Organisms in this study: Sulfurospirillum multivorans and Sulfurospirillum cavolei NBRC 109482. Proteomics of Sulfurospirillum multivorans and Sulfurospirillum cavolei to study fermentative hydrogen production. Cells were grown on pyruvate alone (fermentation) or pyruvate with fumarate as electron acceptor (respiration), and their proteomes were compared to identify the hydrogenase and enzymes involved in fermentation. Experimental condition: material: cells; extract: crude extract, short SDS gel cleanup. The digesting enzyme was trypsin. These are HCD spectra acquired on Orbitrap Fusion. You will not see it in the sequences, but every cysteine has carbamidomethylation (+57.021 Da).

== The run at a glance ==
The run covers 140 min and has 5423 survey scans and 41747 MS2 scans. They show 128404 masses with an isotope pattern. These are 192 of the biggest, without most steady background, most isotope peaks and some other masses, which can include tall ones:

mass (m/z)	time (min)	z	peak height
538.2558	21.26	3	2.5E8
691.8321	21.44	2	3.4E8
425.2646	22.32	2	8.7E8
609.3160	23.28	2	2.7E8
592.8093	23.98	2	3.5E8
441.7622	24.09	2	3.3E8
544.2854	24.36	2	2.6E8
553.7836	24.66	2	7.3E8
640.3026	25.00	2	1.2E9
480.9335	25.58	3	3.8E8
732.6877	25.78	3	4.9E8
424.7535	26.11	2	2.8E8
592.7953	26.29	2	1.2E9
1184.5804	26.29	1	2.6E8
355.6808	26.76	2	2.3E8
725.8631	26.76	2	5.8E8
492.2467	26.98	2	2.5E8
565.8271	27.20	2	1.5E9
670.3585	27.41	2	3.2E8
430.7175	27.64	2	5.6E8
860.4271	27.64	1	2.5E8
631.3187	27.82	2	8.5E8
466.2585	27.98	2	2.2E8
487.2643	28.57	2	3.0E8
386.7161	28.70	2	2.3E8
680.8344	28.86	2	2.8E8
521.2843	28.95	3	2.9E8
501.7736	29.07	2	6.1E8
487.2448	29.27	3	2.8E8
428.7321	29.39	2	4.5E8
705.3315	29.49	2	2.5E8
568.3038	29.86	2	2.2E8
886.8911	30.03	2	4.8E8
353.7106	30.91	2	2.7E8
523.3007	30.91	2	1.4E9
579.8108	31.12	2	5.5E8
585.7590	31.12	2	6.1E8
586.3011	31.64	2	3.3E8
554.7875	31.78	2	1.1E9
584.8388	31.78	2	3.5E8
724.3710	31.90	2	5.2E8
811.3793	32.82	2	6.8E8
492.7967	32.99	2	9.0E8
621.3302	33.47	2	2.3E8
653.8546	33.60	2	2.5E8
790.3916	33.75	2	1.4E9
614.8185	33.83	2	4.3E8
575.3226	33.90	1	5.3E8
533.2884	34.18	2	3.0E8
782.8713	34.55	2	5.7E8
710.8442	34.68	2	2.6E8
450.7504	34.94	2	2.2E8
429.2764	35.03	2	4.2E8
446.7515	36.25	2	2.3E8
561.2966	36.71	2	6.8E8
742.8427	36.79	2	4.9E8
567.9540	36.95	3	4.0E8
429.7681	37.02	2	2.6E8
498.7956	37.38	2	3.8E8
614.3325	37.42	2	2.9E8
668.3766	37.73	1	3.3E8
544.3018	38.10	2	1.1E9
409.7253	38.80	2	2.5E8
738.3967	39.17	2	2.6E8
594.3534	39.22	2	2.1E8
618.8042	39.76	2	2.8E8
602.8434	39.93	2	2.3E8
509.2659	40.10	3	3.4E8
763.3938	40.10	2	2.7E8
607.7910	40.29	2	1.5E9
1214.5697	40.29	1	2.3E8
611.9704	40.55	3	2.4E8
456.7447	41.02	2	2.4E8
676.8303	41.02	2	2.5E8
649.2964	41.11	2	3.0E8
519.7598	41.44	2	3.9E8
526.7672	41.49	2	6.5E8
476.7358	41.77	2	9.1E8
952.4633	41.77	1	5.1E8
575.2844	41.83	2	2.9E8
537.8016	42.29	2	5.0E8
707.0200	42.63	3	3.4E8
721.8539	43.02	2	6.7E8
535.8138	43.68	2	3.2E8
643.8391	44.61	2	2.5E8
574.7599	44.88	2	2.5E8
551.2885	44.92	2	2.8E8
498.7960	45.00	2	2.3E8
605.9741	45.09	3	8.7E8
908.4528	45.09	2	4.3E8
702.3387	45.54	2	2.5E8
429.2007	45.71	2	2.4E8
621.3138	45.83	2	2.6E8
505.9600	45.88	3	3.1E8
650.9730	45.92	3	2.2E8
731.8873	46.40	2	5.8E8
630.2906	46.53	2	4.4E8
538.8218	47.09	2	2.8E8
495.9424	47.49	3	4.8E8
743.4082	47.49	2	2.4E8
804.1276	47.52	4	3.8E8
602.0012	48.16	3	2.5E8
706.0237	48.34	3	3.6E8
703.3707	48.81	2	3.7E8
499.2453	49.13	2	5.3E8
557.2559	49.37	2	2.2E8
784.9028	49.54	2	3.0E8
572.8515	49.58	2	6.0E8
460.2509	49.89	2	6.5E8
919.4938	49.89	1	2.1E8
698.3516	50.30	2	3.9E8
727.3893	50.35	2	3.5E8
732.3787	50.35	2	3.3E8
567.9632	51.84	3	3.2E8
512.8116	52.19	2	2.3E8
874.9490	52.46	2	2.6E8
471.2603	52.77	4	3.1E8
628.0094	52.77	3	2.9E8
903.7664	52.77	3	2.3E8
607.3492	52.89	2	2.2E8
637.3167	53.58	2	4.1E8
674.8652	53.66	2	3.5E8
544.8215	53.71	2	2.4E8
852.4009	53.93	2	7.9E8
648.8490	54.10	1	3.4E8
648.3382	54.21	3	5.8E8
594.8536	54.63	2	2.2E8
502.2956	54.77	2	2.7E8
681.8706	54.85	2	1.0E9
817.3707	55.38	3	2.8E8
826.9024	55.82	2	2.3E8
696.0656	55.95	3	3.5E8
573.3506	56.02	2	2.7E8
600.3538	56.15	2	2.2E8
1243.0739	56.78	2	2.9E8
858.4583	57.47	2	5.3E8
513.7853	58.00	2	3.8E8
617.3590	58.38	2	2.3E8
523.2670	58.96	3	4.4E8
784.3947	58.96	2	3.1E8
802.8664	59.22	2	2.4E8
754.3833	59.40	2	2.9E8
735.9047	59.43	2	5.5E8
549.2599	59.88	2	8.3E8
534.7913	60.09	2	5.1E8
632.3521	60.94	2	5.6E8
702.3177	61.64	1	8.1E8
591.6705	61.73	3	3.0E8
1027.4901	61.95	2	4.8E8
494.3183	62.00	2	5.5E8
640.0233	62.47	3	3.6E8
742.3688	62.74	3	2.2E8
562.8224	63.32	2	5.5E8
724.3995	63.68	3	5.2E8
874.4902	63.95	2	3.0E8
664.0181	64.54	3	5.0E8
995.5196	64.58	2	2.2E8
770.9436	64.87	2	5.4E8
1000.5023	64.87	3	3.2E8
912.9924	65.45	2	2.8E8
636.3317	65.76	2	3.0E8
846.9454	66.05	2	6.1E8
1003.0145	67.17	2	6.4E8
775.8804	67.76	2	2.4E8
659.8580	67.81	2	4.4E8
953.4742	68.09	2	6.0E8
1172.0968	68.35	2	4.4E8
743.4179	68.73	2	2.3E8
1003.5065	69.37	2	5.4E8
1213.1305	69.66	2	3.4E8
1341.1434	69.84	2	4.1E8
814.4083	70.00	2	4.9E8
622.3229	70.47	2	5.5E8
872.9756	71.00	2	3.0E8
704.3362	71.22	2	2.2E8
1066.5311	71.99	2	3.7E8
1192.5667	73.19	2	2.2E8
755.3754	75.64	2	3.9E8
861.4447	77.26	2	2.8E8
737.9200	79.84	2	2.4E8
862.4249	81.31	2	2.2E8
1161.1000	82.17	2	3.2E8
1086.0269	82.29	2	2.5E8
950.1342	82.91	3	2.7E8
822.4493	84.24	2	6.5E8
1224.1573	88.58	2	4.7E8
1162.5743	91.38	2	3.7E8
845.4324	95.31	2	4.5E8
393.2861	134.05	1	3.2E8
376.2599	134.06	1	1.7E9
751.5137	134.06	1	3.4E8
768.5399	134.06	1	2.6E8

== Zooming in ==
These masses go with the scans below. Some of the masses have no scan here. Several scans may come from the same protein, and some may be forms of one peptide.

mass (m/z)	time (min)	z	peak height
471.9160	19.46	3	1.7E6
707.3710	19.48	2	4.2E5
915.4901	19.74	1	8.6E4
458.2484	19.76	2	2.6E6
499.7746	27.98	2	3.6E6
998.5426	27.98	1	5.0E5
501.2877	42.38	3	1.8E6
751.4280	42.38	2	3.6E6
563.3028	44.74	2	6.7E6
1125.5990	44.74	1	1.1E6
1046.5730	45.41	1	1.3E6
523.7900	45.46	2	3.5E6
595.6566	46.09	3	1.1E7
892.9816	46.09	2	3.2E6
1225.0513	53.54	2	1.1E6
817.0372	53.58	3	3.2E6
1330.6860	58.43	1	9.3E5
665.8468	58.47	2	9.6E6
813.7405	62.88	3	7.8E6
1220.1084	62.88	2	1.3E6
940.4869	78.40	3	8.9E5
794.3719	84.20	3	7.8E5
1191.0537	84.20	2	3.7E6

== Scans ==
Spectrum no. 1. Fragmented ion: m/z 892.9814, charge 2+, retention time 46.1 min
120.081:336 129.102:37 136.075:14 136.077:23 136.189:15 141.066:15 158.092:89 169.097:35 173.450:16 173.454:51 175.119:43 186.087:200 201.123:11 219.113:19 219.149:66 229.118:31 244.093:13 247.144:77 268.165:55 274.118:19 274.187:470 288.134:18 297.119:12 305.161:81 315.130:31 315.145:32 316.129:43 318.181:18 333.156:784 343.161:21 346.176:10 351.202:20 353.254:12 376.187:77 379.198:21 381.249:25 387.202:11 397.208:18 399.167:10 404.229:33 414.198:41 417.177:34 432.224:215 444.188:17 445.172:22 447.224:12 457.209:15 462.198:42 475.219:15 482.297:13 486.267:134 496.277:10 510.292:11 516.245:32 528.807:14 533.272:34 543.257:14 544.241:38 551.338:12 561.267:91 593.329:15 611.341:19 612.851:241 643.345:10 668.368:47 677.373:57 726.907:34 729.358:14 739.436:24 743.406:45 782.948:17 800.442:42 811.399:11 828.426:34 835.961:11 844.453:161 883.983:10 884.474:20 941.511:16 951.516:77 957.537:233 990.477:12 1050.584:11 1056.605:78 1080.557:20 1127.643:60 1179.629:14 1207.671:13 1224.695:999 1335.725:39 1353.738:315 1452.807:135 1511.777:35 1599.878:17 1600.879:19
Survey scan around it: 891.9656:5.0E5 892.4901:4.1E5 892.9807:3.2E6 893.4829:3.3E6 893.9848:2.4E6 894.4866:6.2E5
ID: NAFVEPAVITEKPDVR - 99%
From: Glutamine--tRNA ligase (glnS, A0AA86AL08)
Peak annotations: 120.081 [immonium F] | 158.092 [a2] | 169.097 [internal PA] | 175.119 [y1] | 186.087 [b2] | 201.123 [internal VE-CO] | 219.113 [internal AF] | 219.149 [internal FV-CO] | 229.118 [internal VE] | 247.144 [internal FV] | 268.165 [internal PAV] | 274.187 [y2] | 305.161 [a3] | 315.145 [b3-H2O] | 316.129 [b3-NH3] | 318.181 [internal AFV] | 333.156 [b3] | 376.187 [internal FVE] | 381.249 [internal PAVI] | 397.208 [internal VEPA] | 404.229 [a4] | 432.224 [b4] | 447.224 [internal AFVE] | 482.297 [internal PAVIT] | 486.267 [y4] | 528.807 [y9(2+)] | 533.272 [a5] | 543.257 [b5-H2O] | 544.241 [b5-NH3] | 561.267 [b5] | 611.341 [internal PAVITE] | 612.851 [y11(2+)] | 668.368 [y12-H2O(2+)] | 677.373 [y12(2+)] | 726.907 [y13(2+)] | 729.358 [b7] | 743.406 [y6] | 800.442 [y14(2+)] | 811.399 [b8-NH3] | 828.426 [b8] | 835.961 [y15(2+)] | 844.453 [y7] | 883.983 [p-H2O(2+)] | 884.474 [p-NH3(2+)] | 941.511 [b9] | 957.537 [y8] | 1056.605 [y9] | 1127.643 [y10] | 1207.671 [y11-NH3] | 1224.695 [y11] | 1335.725 [y12-H2O] | 1353.738 [y12] | 1452.807 [y13] | 1511.777 [b14] | 1599.878 [y14] | 1600.879 [y14 iso1]

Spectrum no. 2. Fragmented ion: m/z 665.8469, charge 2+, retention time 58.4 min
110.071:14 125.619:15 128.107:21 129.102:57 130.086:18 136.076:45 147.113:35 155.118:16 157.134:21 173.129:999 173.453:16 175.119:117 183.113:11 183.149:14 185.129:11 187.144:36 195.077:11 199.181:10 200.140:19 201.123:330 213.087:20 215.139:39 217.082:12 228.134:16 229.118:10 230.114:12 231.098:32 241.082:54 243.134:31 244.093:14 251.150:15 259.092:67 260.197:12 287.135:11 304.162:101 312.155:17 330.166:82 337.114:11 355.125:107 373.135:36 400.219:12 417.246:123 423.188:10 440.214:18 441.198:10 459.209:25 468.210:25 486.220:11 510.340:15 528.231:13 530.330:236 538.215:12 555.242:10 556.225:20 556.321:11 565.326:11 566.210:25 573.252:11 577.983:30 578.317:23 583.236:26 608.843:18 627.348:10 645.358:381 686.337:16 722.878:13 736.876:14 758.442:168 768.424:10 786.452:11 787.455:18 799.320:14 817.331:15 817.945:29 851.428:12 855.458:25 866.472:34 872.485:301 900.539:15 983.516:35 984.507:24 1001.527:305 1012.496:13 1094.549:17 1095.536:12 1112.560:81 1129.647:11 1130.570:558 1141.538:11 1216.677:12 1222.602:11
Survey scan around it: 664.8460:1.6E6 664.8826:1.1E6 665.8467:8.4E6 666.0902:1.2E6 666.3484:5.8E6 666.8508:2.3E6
ID: SIEENLDLLER - 99%
From: Glutamine--tRNA ligase (glnS, A0AA86AL08)
Peak annotations: 173.129 [a2] | 175.119 [y1] | 183.113 [b2-H2O] | 200.140 [internal NL-CO] | 201.123 [b2] | 215.139 [internal IE-CO] | 228.134 [internal NL] | 229.118 [internal LD] | 231.098 [internal EE-CO] | 241.082 [internal EE-H2O] | 243.134 [internal IE] | 244.093 [internal EN] | 259.092 [internal EE] | 287.135 [y2-NH3] | 304.162 [y2] | 312.155 [b3-H2O] | 330.166 [b3] | 355.125 [internal EEN-H2O] | 373.135 [internal EEN] | 400.219 [y3-NH3] | 417.246 [y3] | 441.198 [b4-H2O] | 459.209 [b4] | 486.220 [internal IEEN] | 530.330 [y4] | 555.242 [b5-H2O] | 556.225 [b5-NH3] | 573.252 [b5] | 627.348 [y5-H2O] | 645.358 [y5] | 686.337 [b6] | 758.442 [y6] | 855.458 [y7-NH3] | 872.485 [y7] | 983.516 [y8-H2O] | 984.507 [y8-NH3] | 1001.527 [y8] | 1112.560 [y9-H2O] | 1130.570 [y9]

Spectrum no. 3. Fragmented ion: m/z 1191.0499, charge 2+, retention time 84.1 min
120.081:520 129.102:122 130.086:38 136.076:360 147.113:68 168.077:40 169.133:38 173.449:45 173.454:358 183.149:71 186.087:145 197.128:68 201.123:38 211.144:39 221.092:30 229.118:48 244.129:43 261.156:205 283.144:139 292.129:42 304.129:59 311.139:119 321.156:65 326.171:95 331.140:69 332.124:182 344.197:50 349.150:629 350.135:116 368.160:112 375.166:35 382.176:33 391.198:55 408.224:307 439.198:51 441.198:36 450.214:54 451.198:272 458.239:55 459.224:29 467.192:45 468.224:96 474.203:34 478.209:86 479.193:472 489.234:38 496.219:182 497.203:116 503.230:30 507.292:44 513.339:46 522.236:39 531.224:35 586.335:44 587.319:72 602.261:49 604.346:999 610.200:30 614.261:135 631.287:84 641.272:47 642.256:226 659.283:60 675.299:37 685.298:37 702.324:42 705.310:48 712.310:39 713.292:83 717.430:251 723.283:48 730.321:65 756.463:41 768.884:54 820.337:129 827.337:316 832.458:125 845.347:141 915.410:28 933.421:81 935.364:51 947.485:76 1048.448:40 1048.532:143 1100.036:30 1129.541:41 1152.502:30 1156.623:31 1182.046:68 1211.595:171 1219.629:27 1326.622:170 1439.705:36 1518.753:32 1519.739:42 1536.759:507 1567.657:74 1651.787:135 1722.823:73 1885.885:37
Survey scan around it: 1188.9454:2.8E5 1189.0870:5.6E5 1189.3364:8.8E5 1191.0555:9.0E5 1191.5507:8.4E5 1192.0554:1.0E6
ID: QGYFYADPIDYTDDLPVFNK - 99%
From: Glutamine--tRNA ligase (glnS, A0AA86AL08)
Peak annotations: 120.081 [immonium F] | 129.102 [y1-H2O] | 130.086 [y1-NH3] | 136.076 [immonium Y] | 147.113 [y1] | 168.077 [b2-H2O] | 169.133 [internal PV-CO] | 183.149 [internal PI-CO] | 186.087 [b2] | 197.128 [internal PV] | 201.123 [internal ID-CO] | 211.144 [internal PI] | 221.092 [internal GY] | 229.118 [internal ID] | 244.129 [y2-NH3] | 261.156 [y2] | 283.144 [internal YF-CO] | 311.139 [internal YF] | 321.156 [a3] | 326.171 [internal DPI] | 331.140 [b3-H2O] | 332.124 [b3-NH3] | 344.197 [internal PVF] | 349.150 [b3] | 350.135 [internal YAD] | 368.160 [internal GYF] | 382.176 [internal FYA] | 391.198 [y3-NH3] | 408.224 [y3] | 441.198 [internal DPID] | 458.239 [internal PVFN] | 468.224 [a4] | 474.203 [internal YFY] | 478.209 [b4-H2O] | 479.193 [b4-NH3] | 489.234 [internal PIDY] | 496.219 [b4] | 497.203 [internal FYAD] | 507.292 [y4] | 531.224 [internal GYFY] | 587.319 [y5-NH3] | 604.346 [y5] | 631.287 [a5] | 641.272 [b5-H2O] | 642.256 [b5-NH3] | 659.283 [b5] | 702.324 [a6] | 705.310 [internal PIDYTD] | 712.310 [b6-H2O] | 713.292 [b6-NH3] | 717.430 [y6] | 730.321 [b6] | 768.884 [y13(2+)] | 827.337 [b7-H2O] | 832.458 [y7] | 845.347 [b7] | 947.485 [y8] | 1048.532 [y9] | 1152.502 [b10-H2O] | 1182.046 [p-H2O(2+)] | 1211.595 [y10] | 1326.622 [y11] | 1439.705 [y12] | 1518.753 [y13-H2O] | 1519.739 [y13-NH3] | 1536.759 [y13] | 1651.787 [y14] | 1722.823 [y15] | 1885.885 [y16]

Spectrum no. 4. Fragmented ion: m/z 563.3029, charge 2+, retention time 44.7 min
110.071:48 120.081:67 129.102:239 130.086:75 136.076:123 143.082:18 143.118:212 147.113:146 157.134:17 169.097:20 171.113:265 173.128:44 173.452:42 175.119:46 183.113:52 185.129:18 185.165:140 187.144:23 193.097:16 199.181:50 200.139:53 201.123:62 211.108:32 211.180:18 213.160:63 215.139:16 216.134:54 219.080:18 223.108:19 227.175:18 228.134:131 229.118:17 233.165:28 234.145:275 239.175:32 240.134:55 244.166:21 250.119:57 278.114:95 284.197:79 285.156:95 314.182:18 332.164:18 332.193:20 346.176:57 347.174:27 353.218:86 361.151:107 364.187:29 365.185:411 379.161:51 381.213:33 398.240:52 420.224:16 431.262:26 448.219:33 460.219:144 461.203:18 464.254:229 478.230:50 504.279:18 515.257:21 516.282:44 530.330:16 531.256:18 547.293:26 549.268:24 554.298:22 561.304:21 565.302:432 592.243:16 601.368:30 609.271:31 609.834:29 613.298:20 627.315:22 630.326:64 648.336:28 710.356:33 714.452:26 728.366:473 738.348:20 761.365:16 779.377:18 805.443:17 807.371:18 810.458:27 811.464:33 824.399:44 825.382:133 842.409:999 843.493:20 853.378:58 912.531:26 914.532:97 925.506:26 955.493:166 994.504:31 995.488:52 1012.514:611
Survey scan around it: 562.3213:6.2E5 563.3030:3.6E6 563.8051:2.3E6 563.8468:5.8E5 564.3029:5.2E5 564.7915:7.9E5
ID: LGINYTVMSK - 99%
From: Glutamine--tRNA ligase (glnS, A0AA86AL08)
Peak annotations: 129.102 [y1-H2O] | 130.086 [y1-NH3] | 136.076 [immonium Y] | 143.118 [a2] | 147.113 [y1] | 171.113 [b2] | 173.128 [internal TV-CO] | 183.113 [internal TV-H2O] | 200.139 [internal IN-CO] | 201.123 [internal TV] | 216.134 [y2-H2O] | 219.080 [internal MS] | 228.134 [internal IN] | 234.145 [y2] | 250.119 [internal NY-CO] | 278.114 [internal NY] | 284.197 [b3] | 285.156 [internal GIN] | 332.164 [internal TVM] | 346.176 [internal YTV-H2O] | 347.174 [y3-H2O] | 361.151 [internal NYT-H2O] | 364.187 [internal YTV] | 365.185 [y3] | 379.161 [internal NYT] | 381.213 [b4-NH3] | 398.240 [b4] | 448.219 [internal GINY] | 464.254 [y4] | 478.230 [internal NYTV] | 547.293 [y5-H2O] | 554.298 [p-H2O(2+)] | 561.304 [b5] | 565.302 [y5] | 710.356 [y6-H2O] | 728.366 [y6] | 824.399 [y7-H2O] | 825.382 [y7-NH3] | 842.409 [y7] | 955.493 [y8] | 994.504 [y9-H2O] | 995.488 [y9-NH3] | 1012.514 [y9]

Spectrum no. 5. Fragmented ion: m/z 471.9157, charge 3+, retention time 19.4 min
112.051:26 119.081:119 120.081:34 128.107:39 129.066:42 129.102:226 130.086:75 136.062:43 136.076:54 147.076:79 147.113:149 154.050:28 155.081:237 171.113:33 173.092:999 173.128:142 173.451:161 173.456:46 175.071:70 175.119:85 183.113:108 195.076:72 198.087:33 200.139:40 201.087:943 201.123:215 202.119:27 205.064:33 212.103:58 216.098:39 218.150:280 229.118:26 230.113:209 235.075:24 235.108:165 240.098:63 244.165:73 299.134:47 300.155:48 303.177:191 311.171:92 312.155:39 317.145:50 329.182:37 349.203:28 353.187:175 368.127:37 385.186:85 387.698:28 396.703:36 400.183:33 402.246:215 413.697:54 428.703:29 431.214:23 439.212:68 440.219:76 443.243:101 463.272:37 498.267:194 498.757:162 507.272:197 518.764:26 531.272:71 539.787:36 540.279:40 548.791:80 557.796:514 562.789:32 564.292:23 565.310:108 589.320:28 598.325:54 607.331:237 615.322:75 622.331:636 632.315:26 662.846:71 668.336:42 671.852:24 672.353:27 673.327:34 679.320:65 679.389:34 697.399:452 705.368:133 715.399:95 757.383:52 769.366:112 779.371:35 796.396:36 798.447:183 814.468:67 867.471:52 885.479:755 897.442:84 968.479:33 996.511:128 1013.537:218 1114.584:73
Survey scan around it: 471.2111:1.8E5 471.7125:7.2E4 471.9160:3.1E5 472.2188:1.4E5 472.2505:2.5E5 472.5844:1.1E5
ID: AEVTQSTPRPEAK - 99%
From: Glutamine--tRNA ligase (glnS, A0AA86AL08)
Peak annotations: 129.102 [y1-H2O] | 130.086 [y1-NH3] | 147.113 [y1] | 173.092 [a2] | 198.087 [internal QS-H2O] | 200.139 [y2-H2O] | 201.087 [b2] | 201.123 [y2-NH3] | 202.119 [internal TQ-CO] | 212.103 [internal TQ-H2O] | 216.098 [internal QS] | 218.150 [y2] | 229.118 [internal EV] | 230.113 [internal TQ] | 299.134 [internal TQS-H2O] | 300.155 [b3] | 317.145 [internal TQS] | 329.182 [y3-H2O] | 349.203 [y6(2+)] | 443.243 [y8(2+)] | 498.267 [y9-H2O(2+)] | 498.757 [y9-NH3(2+)] | 507.272 [y9(2+)] | 548.791 [y10-H2O(2+)] | 557.796 [y10(2+)] | 598.325 [y11-H2O(2+)] | 607.331 [y11(2+)] | 662.846 [y12-H2O(2+)] | 671.852 [y12(2+)] | 672.353 [y12(2+) iso1] | 679.389 [y6-H2O] | 697.399 [y6] | 798.447 [y7] | 867.471 [y8-H2O] | 885.479 [y8] | 996.511 [y9-NH3] | 1013.537 [y9] | 1114.584 [y10]
Probably co-isolated: SSM[+15.9949]GYVGAR (2+, m/z 472.22): 175.071 [b2] | 175.119 [y1] | 303.177 [y3] | 402.246 [y4] | 565.310 [y5] | 622.331 [y6] | 769.366 [y7]

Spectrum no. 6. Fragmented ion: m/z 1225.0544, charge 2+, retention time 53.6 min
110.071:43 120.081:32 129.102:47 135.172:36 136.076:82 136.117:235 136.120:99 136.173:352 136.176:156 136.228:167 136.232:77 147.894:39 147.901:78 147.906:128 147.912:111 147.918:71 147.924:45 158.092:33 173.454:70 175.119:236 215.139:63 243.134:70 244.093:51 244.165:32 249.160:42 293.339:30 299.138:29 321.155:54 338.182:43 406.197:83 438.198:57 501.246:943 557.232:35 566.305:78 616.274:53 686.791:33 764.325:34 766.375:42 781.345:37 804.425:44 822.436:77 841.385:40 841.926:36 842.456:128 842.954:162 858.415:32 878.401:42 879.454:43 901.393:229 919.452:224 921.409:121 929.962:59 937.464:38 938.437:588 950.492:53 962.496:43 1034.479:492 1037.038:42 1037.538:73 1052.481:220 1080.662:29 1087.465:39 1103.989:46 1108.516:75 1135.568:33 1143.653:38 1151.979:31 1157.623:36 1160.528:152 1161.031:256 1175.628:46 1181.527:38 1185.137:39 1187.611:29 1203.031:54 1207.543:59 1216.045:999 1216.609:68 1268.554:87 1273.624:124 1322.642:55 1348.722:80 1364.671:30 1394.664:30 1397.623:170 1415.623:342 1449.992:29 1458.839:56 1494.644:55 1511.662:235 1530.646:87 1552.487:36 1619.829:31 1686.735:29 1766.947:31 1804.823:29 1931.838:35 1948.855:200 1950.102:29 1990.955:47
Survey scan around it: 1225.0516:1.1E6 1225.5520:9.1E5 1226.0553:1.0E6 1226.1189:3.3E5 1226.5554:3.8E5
ID: EIYIERDDFSENPPQDYYR - 99%
From: Glutamine--tRNA ligase (glnS, A0AA86AL08)
Peak annotations: 120.081 [immonium F] | 136.076 [immonium Y] | 158.092 [y1-NH3] | 175.119 [y1] | 215.139 [a2] | 243.134 [b2] | 244.093 [internal EN] | 321.155 [y2-NH3] | 338.182 [y2] | 406.197 [b3] | 438.198 [internal ENPP] | 501.246 [y3] | 616.274 [y4] | 764.325 [internal PPQDYY] | 804.425 [b6] | 841.385 [y6] | 901.393 [y14(2+)] | 919.452 [b7] | 921.409 [y7-NH3] | 938.437 [y7] | 1034.479 [b8] | 1052.481 [y8] | 1103.989 [y17(2+)] | 1160.528 [y18(2+)] | 1161.031 [y18(2+) iso1] | 1216.045 [p-H2O(2+)] | 1397.623 [b11] | 1415.623 [y11] | 1494.644 [b12-NH3] | 1511.662 [b12] | 1530.646 [y12] | 1931.838 [b16-NH3] | 1948.855 [b16]

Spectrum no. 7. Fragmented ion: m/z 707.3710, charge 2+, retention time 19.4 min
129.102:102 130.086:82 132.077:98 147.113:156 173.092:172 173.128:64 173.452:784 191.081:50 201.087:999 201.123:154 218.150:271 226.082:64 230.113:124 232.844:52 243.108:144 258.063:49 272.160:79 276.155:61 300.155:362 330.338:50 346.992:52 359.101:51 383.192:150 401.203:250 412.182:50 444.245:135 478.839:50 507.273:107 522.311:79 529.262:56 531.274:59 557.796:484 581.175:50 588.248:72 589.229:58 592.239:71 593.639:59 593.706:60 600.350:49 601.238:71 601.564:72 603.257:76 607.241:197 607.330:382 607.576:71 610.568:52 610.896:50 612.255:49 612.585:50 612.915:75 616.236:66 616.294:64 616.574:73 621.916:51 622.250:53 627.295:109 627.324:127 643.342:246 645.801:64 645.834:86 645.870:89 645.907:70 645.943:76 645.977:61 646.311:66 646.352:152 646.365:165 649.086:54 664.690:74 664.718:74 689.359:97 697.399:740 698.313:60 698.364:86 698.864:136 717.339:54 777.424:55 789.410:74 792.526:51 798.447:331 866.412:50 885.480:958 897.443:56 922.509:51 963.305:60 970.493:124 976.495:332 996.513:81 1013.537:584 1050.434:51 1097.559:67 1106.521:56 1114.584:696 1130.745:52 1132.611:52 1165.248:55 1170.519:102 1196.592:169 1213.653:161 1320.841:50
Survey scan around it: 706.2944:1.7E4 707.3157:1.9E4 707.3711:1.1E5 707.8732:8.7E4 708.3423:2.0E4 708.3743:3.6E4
The same neutral mass as scan 5, in a different charge state and at about the same time. The peaks in common include that scan's y6, y7, y8, y9, y9(2+), y10, y10(2+) and y11(2+).
ID: AEVTQSTPRPEAK - 99%
From: Glutamine--tRNA ligase (glnS, A0AA86AL08)
Peak annotations: 129.102 [y1-H2O] | 130.086 [y1-NH3] | 147.113 [y1] | 173.092 [a2] | 201.087 [b2] | 201.123 [y2-NH3] | 218.150 [y2] | 230.113 [internal TQ] | 272.160 [a3] | 300.155 [b3] | 383.192 [b4-H2O] | 401.203 [b4] | 444.245 [y4] | 507.273 [y9(2+)] | 529.262 [b5] | 557.796 [y10(2+)] | 600.350 [y5] | 607.330 [y11(2+)] | 616.294 [b6] | 697.399 [y6] | 698.364 [p-H2O(2+)] | 698.864 [p-H2O(2+) iso1] | 717.339 [b7] | 798.447 [y7] | 885.480 [y8] | 970.493 [b9] | 996.513 [y9-NH3] | 1013.537 [y9] | 1097.559 [y10-NH3] | 1114.584 [y10] | 1196.592 [b11] | 1213.653 [y11]

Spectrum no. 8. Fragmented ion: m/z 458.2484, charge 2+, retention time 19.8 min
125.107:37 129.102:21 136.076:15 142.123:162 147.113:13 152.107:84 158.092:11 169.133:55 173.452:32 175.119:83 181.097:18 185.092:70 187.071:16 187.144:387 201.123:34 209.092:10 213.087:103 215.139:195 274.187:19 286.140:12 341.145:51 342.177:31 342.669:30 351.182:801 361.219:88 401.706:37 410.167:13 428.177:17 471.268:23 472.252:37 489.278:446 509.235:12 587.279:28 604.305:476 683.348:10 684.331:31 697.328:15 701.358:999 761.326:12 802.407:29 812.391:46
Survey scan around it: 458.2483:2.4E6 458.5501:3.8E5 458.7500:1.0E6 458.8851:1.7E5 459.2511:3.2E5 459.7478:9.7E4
ID: LTPDQSVR - 99%
From: Glutamine--tRNA ligase (glnS, A0AA86AL08)
Peak annotations: 158.092 [y1-NH3] | 175.119 [y1] | 185.092 [internal PD-CO] | 187.144 [a2] | 213.087 [internal PD] | 215.139 [b2] | 274.187 [y2] | 341.145 [internal PDQ] | 342.177 [y6-H2O(2+)] | 342.669 [y6-NH3(2+)] | 351.182 [y6(2+)] | 361.219 [y3] | 401.706 [y7(2+)] | 428.177 [internal PDQS] | 471.268 [y4-H2O] | 472.252 [y4-NH3] | 489.278 [y4] | 587.279 [y5-NH3] | 604.305 [y5] | 683.348 [y6-H2O] | 684.331 [y6-NH3] | 701.358 [y6] | 802.407 [y7]

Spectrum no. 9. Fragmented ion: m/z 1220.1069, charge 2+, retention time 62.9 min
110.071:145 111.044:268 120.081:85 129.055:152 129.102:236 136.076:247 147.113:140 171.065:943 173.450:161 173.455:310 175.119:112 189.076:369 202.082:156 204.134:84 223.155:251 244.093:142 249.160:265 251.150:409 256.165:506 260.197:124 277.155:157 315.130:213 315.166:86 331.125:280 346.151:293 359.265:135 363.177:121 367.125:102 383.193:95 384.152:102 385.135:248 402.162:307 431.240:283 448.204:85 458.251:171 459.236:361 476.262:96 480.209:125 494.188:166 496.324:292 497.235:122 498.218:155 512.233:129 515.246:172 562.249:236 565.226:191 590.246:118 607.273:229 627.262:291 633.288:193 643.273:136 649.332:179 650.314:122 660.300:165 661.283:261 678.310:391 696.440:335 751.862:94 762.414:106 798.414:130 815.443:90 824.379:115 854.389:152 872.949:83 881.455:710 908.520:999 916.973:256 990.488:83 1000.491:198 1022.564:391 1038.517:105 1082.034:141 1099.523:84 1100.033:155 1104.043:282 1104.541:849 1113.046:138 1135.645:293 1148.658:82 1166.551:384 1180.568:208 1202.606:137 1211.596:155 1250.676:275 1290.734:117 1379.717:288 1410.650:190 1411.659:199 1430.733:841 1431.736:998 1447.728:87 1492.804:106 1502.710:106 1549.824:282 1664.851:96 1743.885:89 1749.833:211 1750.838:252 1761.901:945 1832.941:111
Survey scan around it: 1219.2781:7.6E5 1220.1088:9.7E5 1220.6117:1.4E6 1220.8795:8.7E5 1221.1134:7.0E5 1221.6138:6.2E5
ID: LYSNEAPDGLEDLNPDSLHVIK - 99%
From: Glutamine--tRNA ligase (glnS, A0AA86AL08)
Peak annotations: 110.071 [immonium H] | 129.102 [y1-H2O] | 136.076 [immonium Y] | 147.113 [y1] | 249.160 [a2] | 260.197 [y2] | 277.155 [b2] | 315.130 [internal NEA] | 331.125 [internal SNE] | 359.265 [y3] | 383.193 [internal PDGL] | 402.162 [internal SNEA] | 494.188 [internal YSNE] | 496.324 [y4] | 512.233 [internal PDGLE] | 590.246 [b5-NH3] | 607.273 [b5] | 627.262 [internal PDGLED] | 649.332 [internal PDSLHV] | 650.314 [a6] | 660.300 [b6-H2O] | 661.283 [b6-NH3] | 678.310 [b6] | 696.440 [y6] | 872.949 [y16-NH3(2+)] | 881.455 [y16(2+)] | 908.520 [y8] | 916.973 [y17(2+)] | 1022.564 [y9] | 1038.517 [y19(2+)] | 1082.034 [y20(2+)] | 1135.645 [y10] | 1211.596 [p-NH3(2+)] | 1250.676 [y11] | 1379.717 [y12] | 1492.804 [y13] | 1549.824 [y14] | 1664.851 [y15] | 1743.885 [y16-H2O] | 1761.901 [y16] | 1832.941 [y17]

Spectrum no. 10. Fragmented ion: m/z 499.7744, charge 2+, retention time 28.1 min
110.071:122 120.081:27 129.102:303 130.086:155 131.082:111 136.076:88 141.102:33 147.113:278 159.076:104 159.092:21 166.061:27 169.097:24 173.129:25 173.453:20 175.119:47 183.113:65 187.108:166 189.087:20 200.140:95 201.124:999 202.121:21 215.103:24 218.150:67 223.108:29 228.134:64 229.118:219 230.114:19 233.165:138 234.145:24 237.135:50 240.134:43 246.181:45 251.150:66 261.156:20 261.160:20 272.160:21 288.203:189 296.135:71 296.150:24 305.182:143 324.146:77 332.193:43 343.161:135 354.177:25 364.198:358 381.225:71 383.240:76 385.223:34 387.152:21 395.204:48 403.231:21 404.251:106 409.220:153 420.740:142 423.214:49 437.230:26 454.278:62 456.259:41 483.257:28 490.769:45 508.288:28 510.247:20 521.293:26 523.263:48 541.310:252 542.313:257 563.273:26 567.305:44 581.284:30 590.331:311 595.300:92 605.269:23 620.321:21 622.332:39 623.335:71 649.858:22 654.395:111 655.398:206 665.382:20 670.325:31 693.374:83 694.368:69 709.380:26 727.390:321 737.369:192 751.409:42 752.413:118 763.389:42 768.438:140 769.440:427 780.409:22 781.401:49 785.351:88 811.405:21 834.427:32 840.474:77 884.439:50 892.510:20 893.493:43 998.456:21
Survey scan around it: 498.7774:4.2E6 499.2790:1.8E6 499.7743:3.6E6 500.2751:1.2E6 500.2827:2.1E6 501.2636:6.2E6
ID: SAIHWVSAK - 99%
From: Glutamine--tRNA ligase (glnS, A0AA86AL08)
Peak annotations: 110.071 [immonium H] | 129.102 [y1-H2O] | 130.086 [y1-NH3] | 131.082 [a2] | 147.113 [y1] | 159.076 [b2] | 159.092 [immonium W] | 169.097 [internal VS-H2O] | 187.108 [internal VS] | 200.140 [y2-H2O] | 201.124 [y2-NH3] | 218.150 [y2] | 251.150 [internal IH] | 272.160 [b3] | 296.150 [internal HW-CO] | 305.182 [y3] | 324.146 [internal HW] | 364.198 [y6(2+)] | 381.225 [a4] | 404.251 [y4] | 409.220 [b4] | 420.740 [y7(2+)] | 423.214 [internal HWV] | 437.230 [internal IHW] | 456.259 [y8(2+)] | 490.769 [p-H2O(2+)] | 510.247 [internal HWVS] | 567.305 [a5] | 590.331 [y5] | 595.300 [b5] | 694.368 [b6] | 709.380 [y6-H2O] | 727.390 [y6] | 763.389 [b7-H2O] | 781.401 [b7] | 834.427 [b8-H2O] | 840.474 [y7] | 893.493 [y8-H2O]
Probably co-isolated: DLNLSAHVK (2+, m/z 498.78): 229.118 [b2] | 246.181 [y2] | 343.161 [b3] | 383.240 [y3] | 454.278 [y4] | 541.310 [y5] | 654.395 [y6] | 768.438 [y7]

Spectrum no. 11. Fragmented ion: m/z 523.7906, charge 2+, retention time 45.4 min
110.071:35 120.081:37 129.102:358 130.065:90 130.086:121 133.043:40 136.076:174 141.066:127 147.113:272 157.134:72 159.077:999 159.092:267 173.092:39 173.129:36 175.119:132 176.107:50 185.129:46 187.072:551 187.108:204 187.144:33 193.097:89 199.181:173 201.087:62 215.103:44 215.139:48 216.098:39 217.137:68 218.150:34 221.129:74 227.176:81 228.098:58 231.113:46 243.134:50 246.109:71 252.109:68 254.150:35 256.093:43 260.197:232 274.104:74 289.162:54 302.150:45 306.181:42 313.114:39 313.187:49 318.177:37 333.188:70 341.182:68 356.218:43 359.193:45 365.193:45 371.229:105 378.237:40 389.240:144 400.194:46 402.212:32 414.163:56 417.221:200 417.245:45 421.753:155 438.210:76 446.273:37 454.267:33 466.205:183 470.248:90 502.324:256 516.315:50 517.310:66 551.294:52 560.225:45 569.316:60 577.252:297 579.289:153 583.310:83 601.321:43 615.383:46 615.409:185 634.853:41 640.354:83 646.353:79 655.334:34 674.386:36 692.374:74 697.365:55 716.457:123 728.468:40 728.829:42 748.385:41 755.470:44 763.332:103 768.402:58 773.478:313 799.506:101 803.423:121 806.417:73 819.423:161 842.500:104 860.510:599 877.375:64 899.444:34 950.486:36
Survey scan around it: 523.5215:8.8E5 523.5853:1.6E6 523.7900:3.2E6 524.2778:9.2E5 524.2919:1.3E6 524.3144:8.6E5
ID: DASGTIIELK - 99%
From: Glutamine--tRNA ligase (glnS, A0AA86AL08)
Peak annotations: 129.102 [y1-H2O] | 130.086 [y1-NH3] | 147.113 [y1] | 159.077 [a2] | 187.072 [b2] | 187.144 [internal TI-CO] | 199.181 [internal II-CO] | 215.139 [internal TI] | 216.098 [internal ASG] | 227.176 [internal II] | 243.134 [internal IE] | 246.109 [a3] | 256.093 [b3-H2O] | 260.197 [y2] | 274.104 [b3] | 313.114 [b4-H2O] | 356.218 [internal IIE] | 359.193 [internal SGTI] | 371.229 [y3-H2O] | 378.237 [y7-H2O(2+)] | 389.240 [y3] | 414.163 [b5-H2O] | 421.753 [y8-H2O(2+)] | 502.324 [y4] | 615.409 [y5] | 716.457 [y6] | 755.470 [y7-H2O] | 773.478 [y7] | 842.500 [y8-H2O] | 860.510 [y8]

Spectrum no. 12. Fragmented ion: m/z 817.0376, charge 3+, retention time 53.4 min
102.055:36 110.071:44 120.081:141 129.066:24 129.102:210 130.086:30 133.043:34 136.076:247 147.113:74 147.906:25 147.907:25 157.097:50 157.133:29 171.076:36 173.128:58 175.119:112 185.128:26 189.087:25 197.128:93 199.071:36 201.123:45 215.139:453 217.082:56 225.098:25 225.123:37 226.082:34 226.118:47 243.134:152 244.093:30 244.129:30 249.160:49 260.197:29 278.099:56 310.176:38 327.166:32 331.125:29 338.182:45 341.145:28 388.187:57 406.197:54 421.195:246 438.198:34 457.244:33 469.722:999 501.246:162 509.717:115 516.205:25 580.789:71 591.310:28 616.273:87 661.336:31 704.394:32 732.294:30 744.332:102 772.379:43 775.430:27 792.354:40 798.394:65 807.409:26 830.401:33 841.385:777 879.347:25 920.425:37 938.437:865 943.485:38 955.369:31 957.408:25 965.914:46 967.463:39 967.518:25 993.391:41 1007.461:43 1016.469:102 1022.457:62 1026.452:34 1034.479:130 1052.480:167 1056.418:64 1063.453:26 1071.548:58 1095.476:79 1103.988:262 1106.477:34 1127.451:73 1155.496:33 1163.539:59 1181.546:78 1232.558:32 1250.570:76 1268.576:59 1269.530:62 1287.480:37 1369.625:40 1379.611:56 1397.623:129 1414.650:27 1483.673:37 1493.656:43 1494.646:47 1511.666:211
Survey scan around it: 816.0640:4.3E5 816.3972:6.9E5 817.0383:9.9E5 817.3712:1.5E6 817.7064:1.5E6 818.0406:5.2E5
The same neutral mass as scan 6, in a different charge state and at about the same time. Shared peaks include that scan's y1, y2, y3, y4, y6, y7, y8 and y17(2+).
ID: EIYIERDDFSENPPQDYYR - 99%
From: Glutamine--tRNA ligase (glnS, A0AA86AL08)
Peak annotations: 102.055 [a1] | 120.081 [immonium F] | 136.076 [immonium Y] | 175.119 [y1] | 189.087 [internal SE-CO] | 199.071 [internal SE-H2O] | 215.139 [a2] | 217.082 [internal SE] | 225.123 [b2-H2O] | 226.082 [internal EN-H2O] | 226.118 [internal PQ] | 243.134 [b2] | 244.093 [internal EN] | 331.125 [internal SEN] | 338.182 [y2] | 341.145 [internal ENP] | 388.187 [b3-H2O] | 406.197 [b3] | 421.195 [y6(2+)] | 438.198 [internal ENPP] | 469.722 [y7(2+)] | 501.246 [y3] | 516.205 [internal ERDD] | 616.273 [y4] | 744.332 [y5] | 841.385 [y6] | 920.425 [y7-H2O] | 938.437 [y7] | 957.408 [y15-NH3(2+)] | 965.914 [y15(2+)] | 1016.469 [b8-H2O] | 1022.457 [y16(2+)] | 1034.479 [b8] | 1052.480 [y8] | 1095.476 [y17-NH3(2+)] | 1103.988 [y17(2+)] | 1163.539 [b9-H2O] | 1181.546 [b9] | 1250.570 [b10-H2O] | 1268.576 [b10] | 1369.625 [a11] | 1379.611 [b11-H2O] | 1397.623 [b11] | 1483.673 [a12] | 1493.656 [b12-H2O] | 1494.646 [b12-NH3] | 1511.666 [b12]

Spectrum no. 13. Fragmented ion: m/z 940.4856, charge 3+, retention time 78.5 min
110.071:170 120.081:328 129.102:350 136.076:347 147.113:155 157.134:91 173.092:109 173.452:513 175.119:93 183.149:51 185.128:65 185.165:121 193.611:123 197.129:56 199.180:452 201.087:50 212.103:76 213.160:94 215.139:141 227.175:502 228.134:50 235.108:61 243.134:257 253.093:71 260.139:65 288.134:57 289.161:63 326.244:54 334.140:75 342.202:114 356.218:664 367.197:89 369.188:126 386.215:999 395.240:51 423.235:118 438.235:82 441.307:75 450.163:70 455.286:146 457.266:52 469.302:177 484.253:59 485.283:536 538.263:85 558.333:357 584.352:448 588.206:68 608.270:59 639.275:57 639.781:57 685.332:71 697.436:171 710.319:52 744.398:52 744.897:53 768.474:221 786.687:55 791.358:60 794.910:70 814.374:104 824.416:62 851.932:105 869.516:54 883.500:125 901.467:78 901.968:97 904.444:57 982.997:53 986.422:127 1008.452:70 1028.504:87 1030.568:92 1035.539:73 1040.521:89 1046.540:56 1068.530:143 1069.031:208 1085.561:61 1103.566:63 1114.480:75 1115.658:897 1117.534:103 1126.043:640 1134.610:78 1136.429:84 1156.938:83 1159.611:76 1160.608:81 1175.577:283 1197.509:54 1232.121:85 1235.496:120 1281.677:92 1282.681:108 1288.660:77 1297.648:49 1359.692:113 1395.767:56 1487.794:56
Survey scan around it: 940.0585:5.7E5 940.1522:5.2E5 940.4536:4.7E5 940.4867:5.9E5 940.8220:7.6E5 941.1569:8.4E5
ID: LLELVN[+0.9840]GNYVNGWDDPRLPTIAGYK selected as M+1 - 75%; alternatively LLELVNGN[+0.9840]YVNGWDDPRLPTIAGYK selected as M+1 - 10%
From: Glutamine--tRNA ligase (glnS, A0AA86AL08)
Peak annotations (top candidate): 129.102 [y1-H2O] | 136.076 [immonium Y] | 147.113 [y1] | 199.180 [a2] | 227.175 [b2] | 342.202 [internal ELV] | 356.218 [b3] | 367.197 [y3] | 369.188 [internal DPR] | 438.235 [y4] | 441.307 [a4] | 450.163 [internal N[+0.9840]GNY] | 455.286 [internal LELV] | 469.302 [b4] | 558.333 [y10(2+)] | 794.910 [y14(2+)] | 851.932 [y15(2+)] | 901.467 [y16(2+)] | 901.968 [y16(2+) iso1] | 982.997 [y17(2+)] | 1068.530 [y19(2+)] | 1069.031 [y19(2+) iso1] | 1115.658 [y10] | 1117.534 [y20-NH3(2+)] | 1126.043 [y20(2+)] | 1175.577 [y21(2+)] | 1232.121 [y22(2+)]

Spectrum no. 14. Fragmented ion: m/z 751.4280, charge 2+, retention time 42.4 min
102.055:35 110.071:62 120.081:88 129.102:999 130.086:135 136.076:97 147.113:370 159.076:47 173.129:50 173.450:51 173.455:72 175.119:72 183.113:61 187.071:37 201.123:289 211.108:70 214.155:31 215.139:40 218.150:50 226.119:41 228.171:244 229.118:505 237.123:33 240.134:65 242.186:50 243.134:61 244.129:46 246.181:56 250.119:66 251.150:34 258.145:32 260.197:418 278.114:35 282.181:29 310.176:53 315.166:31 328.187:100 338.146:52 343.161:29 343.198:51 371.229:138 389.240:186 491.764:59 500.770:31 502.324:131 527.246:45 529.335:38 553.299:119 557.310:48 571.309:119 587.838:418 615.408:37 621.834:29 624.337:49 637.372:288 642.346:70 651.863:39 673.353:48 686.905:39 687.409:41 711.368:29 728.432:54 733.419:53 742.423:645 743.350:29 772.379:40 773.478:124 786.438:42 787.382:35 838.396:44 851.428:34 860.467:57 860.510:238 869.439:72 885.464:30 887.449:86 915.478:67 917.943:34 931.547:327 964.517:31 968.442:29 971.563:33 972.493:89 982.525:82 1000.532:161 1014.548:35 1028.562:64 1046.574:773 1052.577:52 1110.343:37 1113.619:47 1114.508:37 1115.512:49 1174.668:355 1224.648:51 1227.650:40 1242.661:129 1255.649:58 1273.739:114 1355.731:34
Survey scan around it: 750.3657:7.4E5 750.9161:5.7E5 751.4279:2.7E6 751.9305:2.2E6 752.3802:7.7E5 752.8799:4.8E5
Against scan 11, the neutral mass is about 455.27 Da heavier. Shared peaks include scan 11's y1, y2, y3, y4, y5, y7 and y8. Moved by the same mass: that scan's b2 to 642.346 (b6 here).
ID: EVVKDASGTIIELK - 99%
From: Glutamine--tRNA ligase (glnS, A0AA86AL08)
Peak annotations: 102.055 [a1] | 129.102 [y1-H2O] | 130.086 [y1-NH3] | 147.113 [y1] | 159.076 [internal AS] | 187.071 [internal DA] | 201.123 [a2] | 211.108 [b2-H2O] | 215.139 [internal TI] | 228.171 [internal VK] | 229.118 [b2] | 242.186 [y2-H2O] | 243.134 [internal IE] | 244.129 [internal KD] | 260.197 [y2] | 310.176 [b3-H2O] | 315.166 [internal KDA] | 328.187 [b3] | 343.198 [internal VKD] | 371.229 [y3-H2O] | 389.240 [y3] | 491.764 [b10-H2O(2+)] | 500.770 [b10(2+)] | 502.324 [y4] | 553.299 [b5-H2O] | 557.310 [b11(2+)] | 571.309 [b5] | 587.838 [y11(2+)] | 615.408 [y5] | 621.834 [b12(2+)] | 624.337 [b6-H2O] | 637.372 [y12(2+)] | 642.346 [b6] | 686.905 [y13(2+)] | 687.409 [y13(2+) iso1] | 711.368 [b7-H2O] | 742.423 [p-H2O(2+)] | 773.478 [y7] | 860.510 [y8] | 869.439 [b9-H2O] | 887.449 [b9] | 931.547 [y9] | 982.525 [b10-H2O] | 1000.532 [b10] | 1028.562 [y10-H2O] | 1046.574 [y10] | 1113.619 [b11] | 1174.668 [y11] | 1224.648 [b12-H2O] | 1242.661 [b12] | 1273.739 [y12] | 1355.731 [b13]

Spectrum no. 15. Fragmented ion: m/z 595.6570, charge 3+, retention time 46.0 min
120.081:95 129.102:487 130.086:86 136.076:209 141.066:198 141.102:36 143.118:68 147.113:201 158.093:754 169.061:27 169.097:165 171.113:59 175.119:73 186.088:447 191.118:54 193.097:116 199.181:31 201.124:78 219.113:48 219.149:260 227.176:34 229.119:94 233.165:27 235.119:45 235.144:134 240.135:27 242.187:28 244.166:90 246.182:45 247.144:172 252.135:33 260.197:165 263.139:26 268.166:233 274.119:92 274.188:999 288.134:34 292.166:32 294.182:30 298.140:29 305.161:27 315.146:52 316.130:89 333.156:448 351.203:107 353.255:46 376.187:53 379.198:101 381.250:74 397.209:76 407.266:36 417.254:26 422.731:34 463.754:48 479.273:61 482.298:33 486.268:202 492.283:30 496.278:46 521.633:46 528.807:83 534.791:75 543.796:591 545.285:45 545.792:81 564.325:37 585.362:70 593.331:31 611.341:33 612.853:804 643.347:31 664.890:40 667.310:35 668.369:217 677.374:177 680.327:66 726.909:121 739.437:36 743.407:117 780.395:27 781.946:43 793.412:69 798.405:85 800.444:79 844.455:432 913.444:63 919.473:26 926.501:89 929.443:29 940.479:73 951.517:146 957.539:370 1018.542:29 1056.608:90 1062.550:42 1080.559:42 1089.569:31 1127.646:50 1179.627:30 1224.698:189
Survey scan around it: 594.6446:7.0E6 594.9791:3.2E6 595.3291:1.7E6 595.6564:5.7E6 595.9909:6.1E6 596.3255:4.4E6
The same neutral mass as scan 1, in a different charge state and at about the same time. Shared peaks include that scan's y9, y9(2+), y10, y11, y11(2+), y12(2+), y13(2+) and y14(2+).
ID: NAFVEPAVITEKPDVR - 99%
From: Glutamine--tRNA ligase (glnS, A0AA86AL08)
Peak annotations: 120.081 [immonium F] | 141.102 [internal PA-CO] | 143.118 [internal AV-CO] | 158.093 [a2] | 169.061 [b2-NH3] | 169.097 [internal PA] | 171.113 [internal AV] | 175.119 [y1] | 186.088 [b2] | 191.118 [internal AF-CO] | 201.124 [internal VE-CO] | 219.113 [internal AF] | 219.149 [internal FV-CO] | 229.119 [internal VE] | 247.144 [internal FV] | 268.166 [internal PAV] | 274.188 [y2] | 298.140 [internal EPA] | 305.161 [a3] | 315.146 [b3-H2O] | 316.130 [b3-NH3] | 333.156 [b3] | 376.187 [internal FVE] | 381.250 [internal PAVI] | 397.209 [internal VEPA] | 422.731 [y7(2+)] | 479.273 [y8(2+)] | 482.298 [internal PAVIT] | 486.268 [y4] | 528.807 [y9(2+)] | 564.325 [y10(2+)] | 611.341 [internal PAVITE] | 612.853 [y11(2+)] | 668.369 [y12-H2O(2+)] | 677.374 [y12(2+)] | 726.909 [y13(2+)] | 743.407 [y6] | 800.444 [y14(2+)] | 844.455 [y7] | 957.539 [y8] | 1056.608 [y9] | 1127.646 [y10] | 1224.698 [y11]

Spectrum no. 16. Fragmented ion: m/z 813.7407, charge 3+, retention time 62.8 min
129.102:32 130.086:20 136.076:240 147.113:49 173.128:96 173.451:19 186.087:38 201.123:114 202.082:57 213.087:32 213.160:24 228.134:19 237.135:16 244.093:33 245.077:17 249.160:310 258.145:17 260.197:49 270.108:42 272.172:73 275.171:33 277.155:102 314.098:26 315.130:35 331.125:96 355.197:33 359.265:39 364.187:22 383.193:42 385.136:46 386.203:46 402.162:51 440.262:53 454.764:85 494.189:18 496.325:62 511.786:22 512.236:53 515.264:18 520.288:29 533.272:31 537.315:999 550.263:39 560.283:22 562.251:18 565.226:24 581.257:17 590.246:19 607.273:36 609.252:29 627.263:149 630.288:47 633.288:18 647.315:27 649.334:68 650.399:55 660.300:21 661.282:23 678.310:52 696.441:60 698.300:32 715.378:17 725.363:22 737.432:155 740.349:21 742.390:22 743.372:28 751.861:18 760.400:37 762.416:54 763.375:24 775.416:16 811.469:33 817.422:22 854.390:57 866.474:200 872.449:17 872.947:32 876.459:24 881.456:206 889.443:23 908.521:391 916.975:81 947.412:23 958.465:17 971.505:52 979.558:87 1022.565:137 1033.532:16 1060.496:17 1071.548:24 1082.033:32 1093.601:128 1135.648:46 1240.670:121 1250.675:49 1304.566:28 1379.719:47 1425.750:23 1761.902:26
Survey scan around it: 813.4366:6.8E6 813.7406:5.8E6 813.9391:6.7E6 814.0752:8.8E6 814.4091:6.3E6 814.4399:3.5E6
The same neutral mass as scan 9, at another charge and at about the same time. The peaks in common include that scan's y9, y10, y11, y12, y16, y16(2+), y17(2+) and y20(2+).
ID: LYSNEAPDGLEDLNPDSLHVIK - 99%
From: Glutamine--tRNA ligase (glnS, A0AA86AL08)
Peak annotations: 129.102 [y1-H2O] | 130.086 [y1-NH3] | 136.076 [immonium Y] | 147.113 [y1] | 249.160 [a2] | 260.197 [y2] | 270.108 [internal PDG] | 277.155 [b2] | 315.130 [internal NEA] | 331.125 [internal SNE] | 359.265 [y3] | 364.187 [b3] | 383.193 [internal PDGL] | 402.162 [internal SNEA] | 454.764 [y8(2+)] | 494.189 [internal YSNE] | 496.325 [y4] | 511.786 [y9(2+)] | 512.236 [internal PDGLE] | 550.263 [internal PDSLH] | 590.246 [b5-NH3] | 607.273 [b5] | 627.263 [internal PDGLED] | 649.334 [internal PDSLHV] | 660.300 [b6-H2O] | 661.282 [b6-NH3] | 678.310 [b6] | 696.441 [y6] | 775.416 [y14(2+)] | 811.469 [y7] | 872.449 [y16-H2O(2+)] | 872.947 [y16-NH3(2+)] | 881.456 [y16(2+)] | 908.521 [y8] | 916.975 [y17(2+)] | 947.412 [b9] | 1022.565 [y9] | 1060.496 [b10] | 1082.033 [y20(2+)] | 1135.648 [y10] | 1250.675 [y11] | 1304.566 [b12] | 1379.719 [y12] | 1761.902 [y16]
Probably co-isolated: SLGQFNLESIPPAPR (2+, m/z 813.44): 201.123 [b2] | 258.145 [b3] | 272.172 [y2] | 386.203 [b4] | 440.262 [y4] | 533.272 [b5] | 537.315 [y5] | 647.315 [b6] | 650.399 [y6] | 737.432 [y7] | 760.400 [b7] | 866.474 [y8] | 889.443 [b8] | 979.558 [y9] | 1093.601 [y10] | 1240.670 [y11] | 1425.750 [y13]

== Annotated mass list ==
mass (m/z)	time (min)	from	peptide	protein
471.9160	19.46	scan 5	AEVTQSTPRPEAK	glnS
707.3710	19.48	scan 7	AEVTQSTPRPEAK	glnS
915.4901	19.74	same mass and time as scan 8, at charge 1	LTPDQSVR	glnS
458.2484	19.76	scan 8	LTPDQSVR	glnS
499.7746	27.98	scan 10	SAIHWVSAK	glnS
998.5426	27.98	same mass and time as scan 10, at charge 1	SAIHWVSAK	glnS
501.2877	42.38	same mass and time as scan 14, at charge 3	EVVKDASGTIIELK	glnS
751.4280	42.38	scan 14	EVVKDASGTIIELK	glnS
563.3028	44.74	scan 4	LGINYTVMSK	glnS
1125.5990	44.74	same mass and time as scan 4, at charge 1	LGINYTVMSK	glnS
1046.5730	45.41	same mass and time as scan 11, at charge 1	DASGTIIELK	glnS
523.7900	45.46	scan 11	DASGTIIELK	glnS
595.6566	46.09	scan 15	NAFVEPAVITEKPDVR	glnS
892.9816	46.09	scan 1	NAFVEPAVITEKPDVR	glnS
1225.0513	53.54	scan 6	EIYIERDDFSENPPQDYYR	glnS
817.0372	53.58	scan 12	EIYIERDDFSENPPQDYYR	glnS
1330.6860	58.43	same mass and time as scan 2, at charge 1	SIEENLDLLER	glnS
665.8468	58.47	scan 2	SIEENLDLLER	glnS
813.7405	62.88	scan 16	LYSNEAPDGLEDLNPDSLHVIK	glnS
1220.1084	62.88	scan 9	LYSNEAPDGLEDLNPDSLHVIK	glnS
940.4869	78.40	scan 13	LLELVN[+0.9840]GNYVNGWDDPRLPTIAGYK selected as M+1 (uncertain)	glnS
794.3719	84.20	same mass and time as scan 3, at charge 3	QGYFYADPIDYTDDLPVFNK	glnS
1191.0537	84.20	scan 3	QGYFYADPIDYTDDLPVFNK	glnS

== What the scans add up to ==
- Scans 1, 2, 3, 4, 5, 6, 7, 8, 9, 10, 11, 12, 13, 14, 15 and 16: 12 peptides of Glutamine--tRNA ligase (glnS, A0AA86AL08). These scans cover residues 146-156, 259-268, 271-295, 382-408, 419-432, 452-460, 473-510, 516-535 and 547-559 of its 750 residues.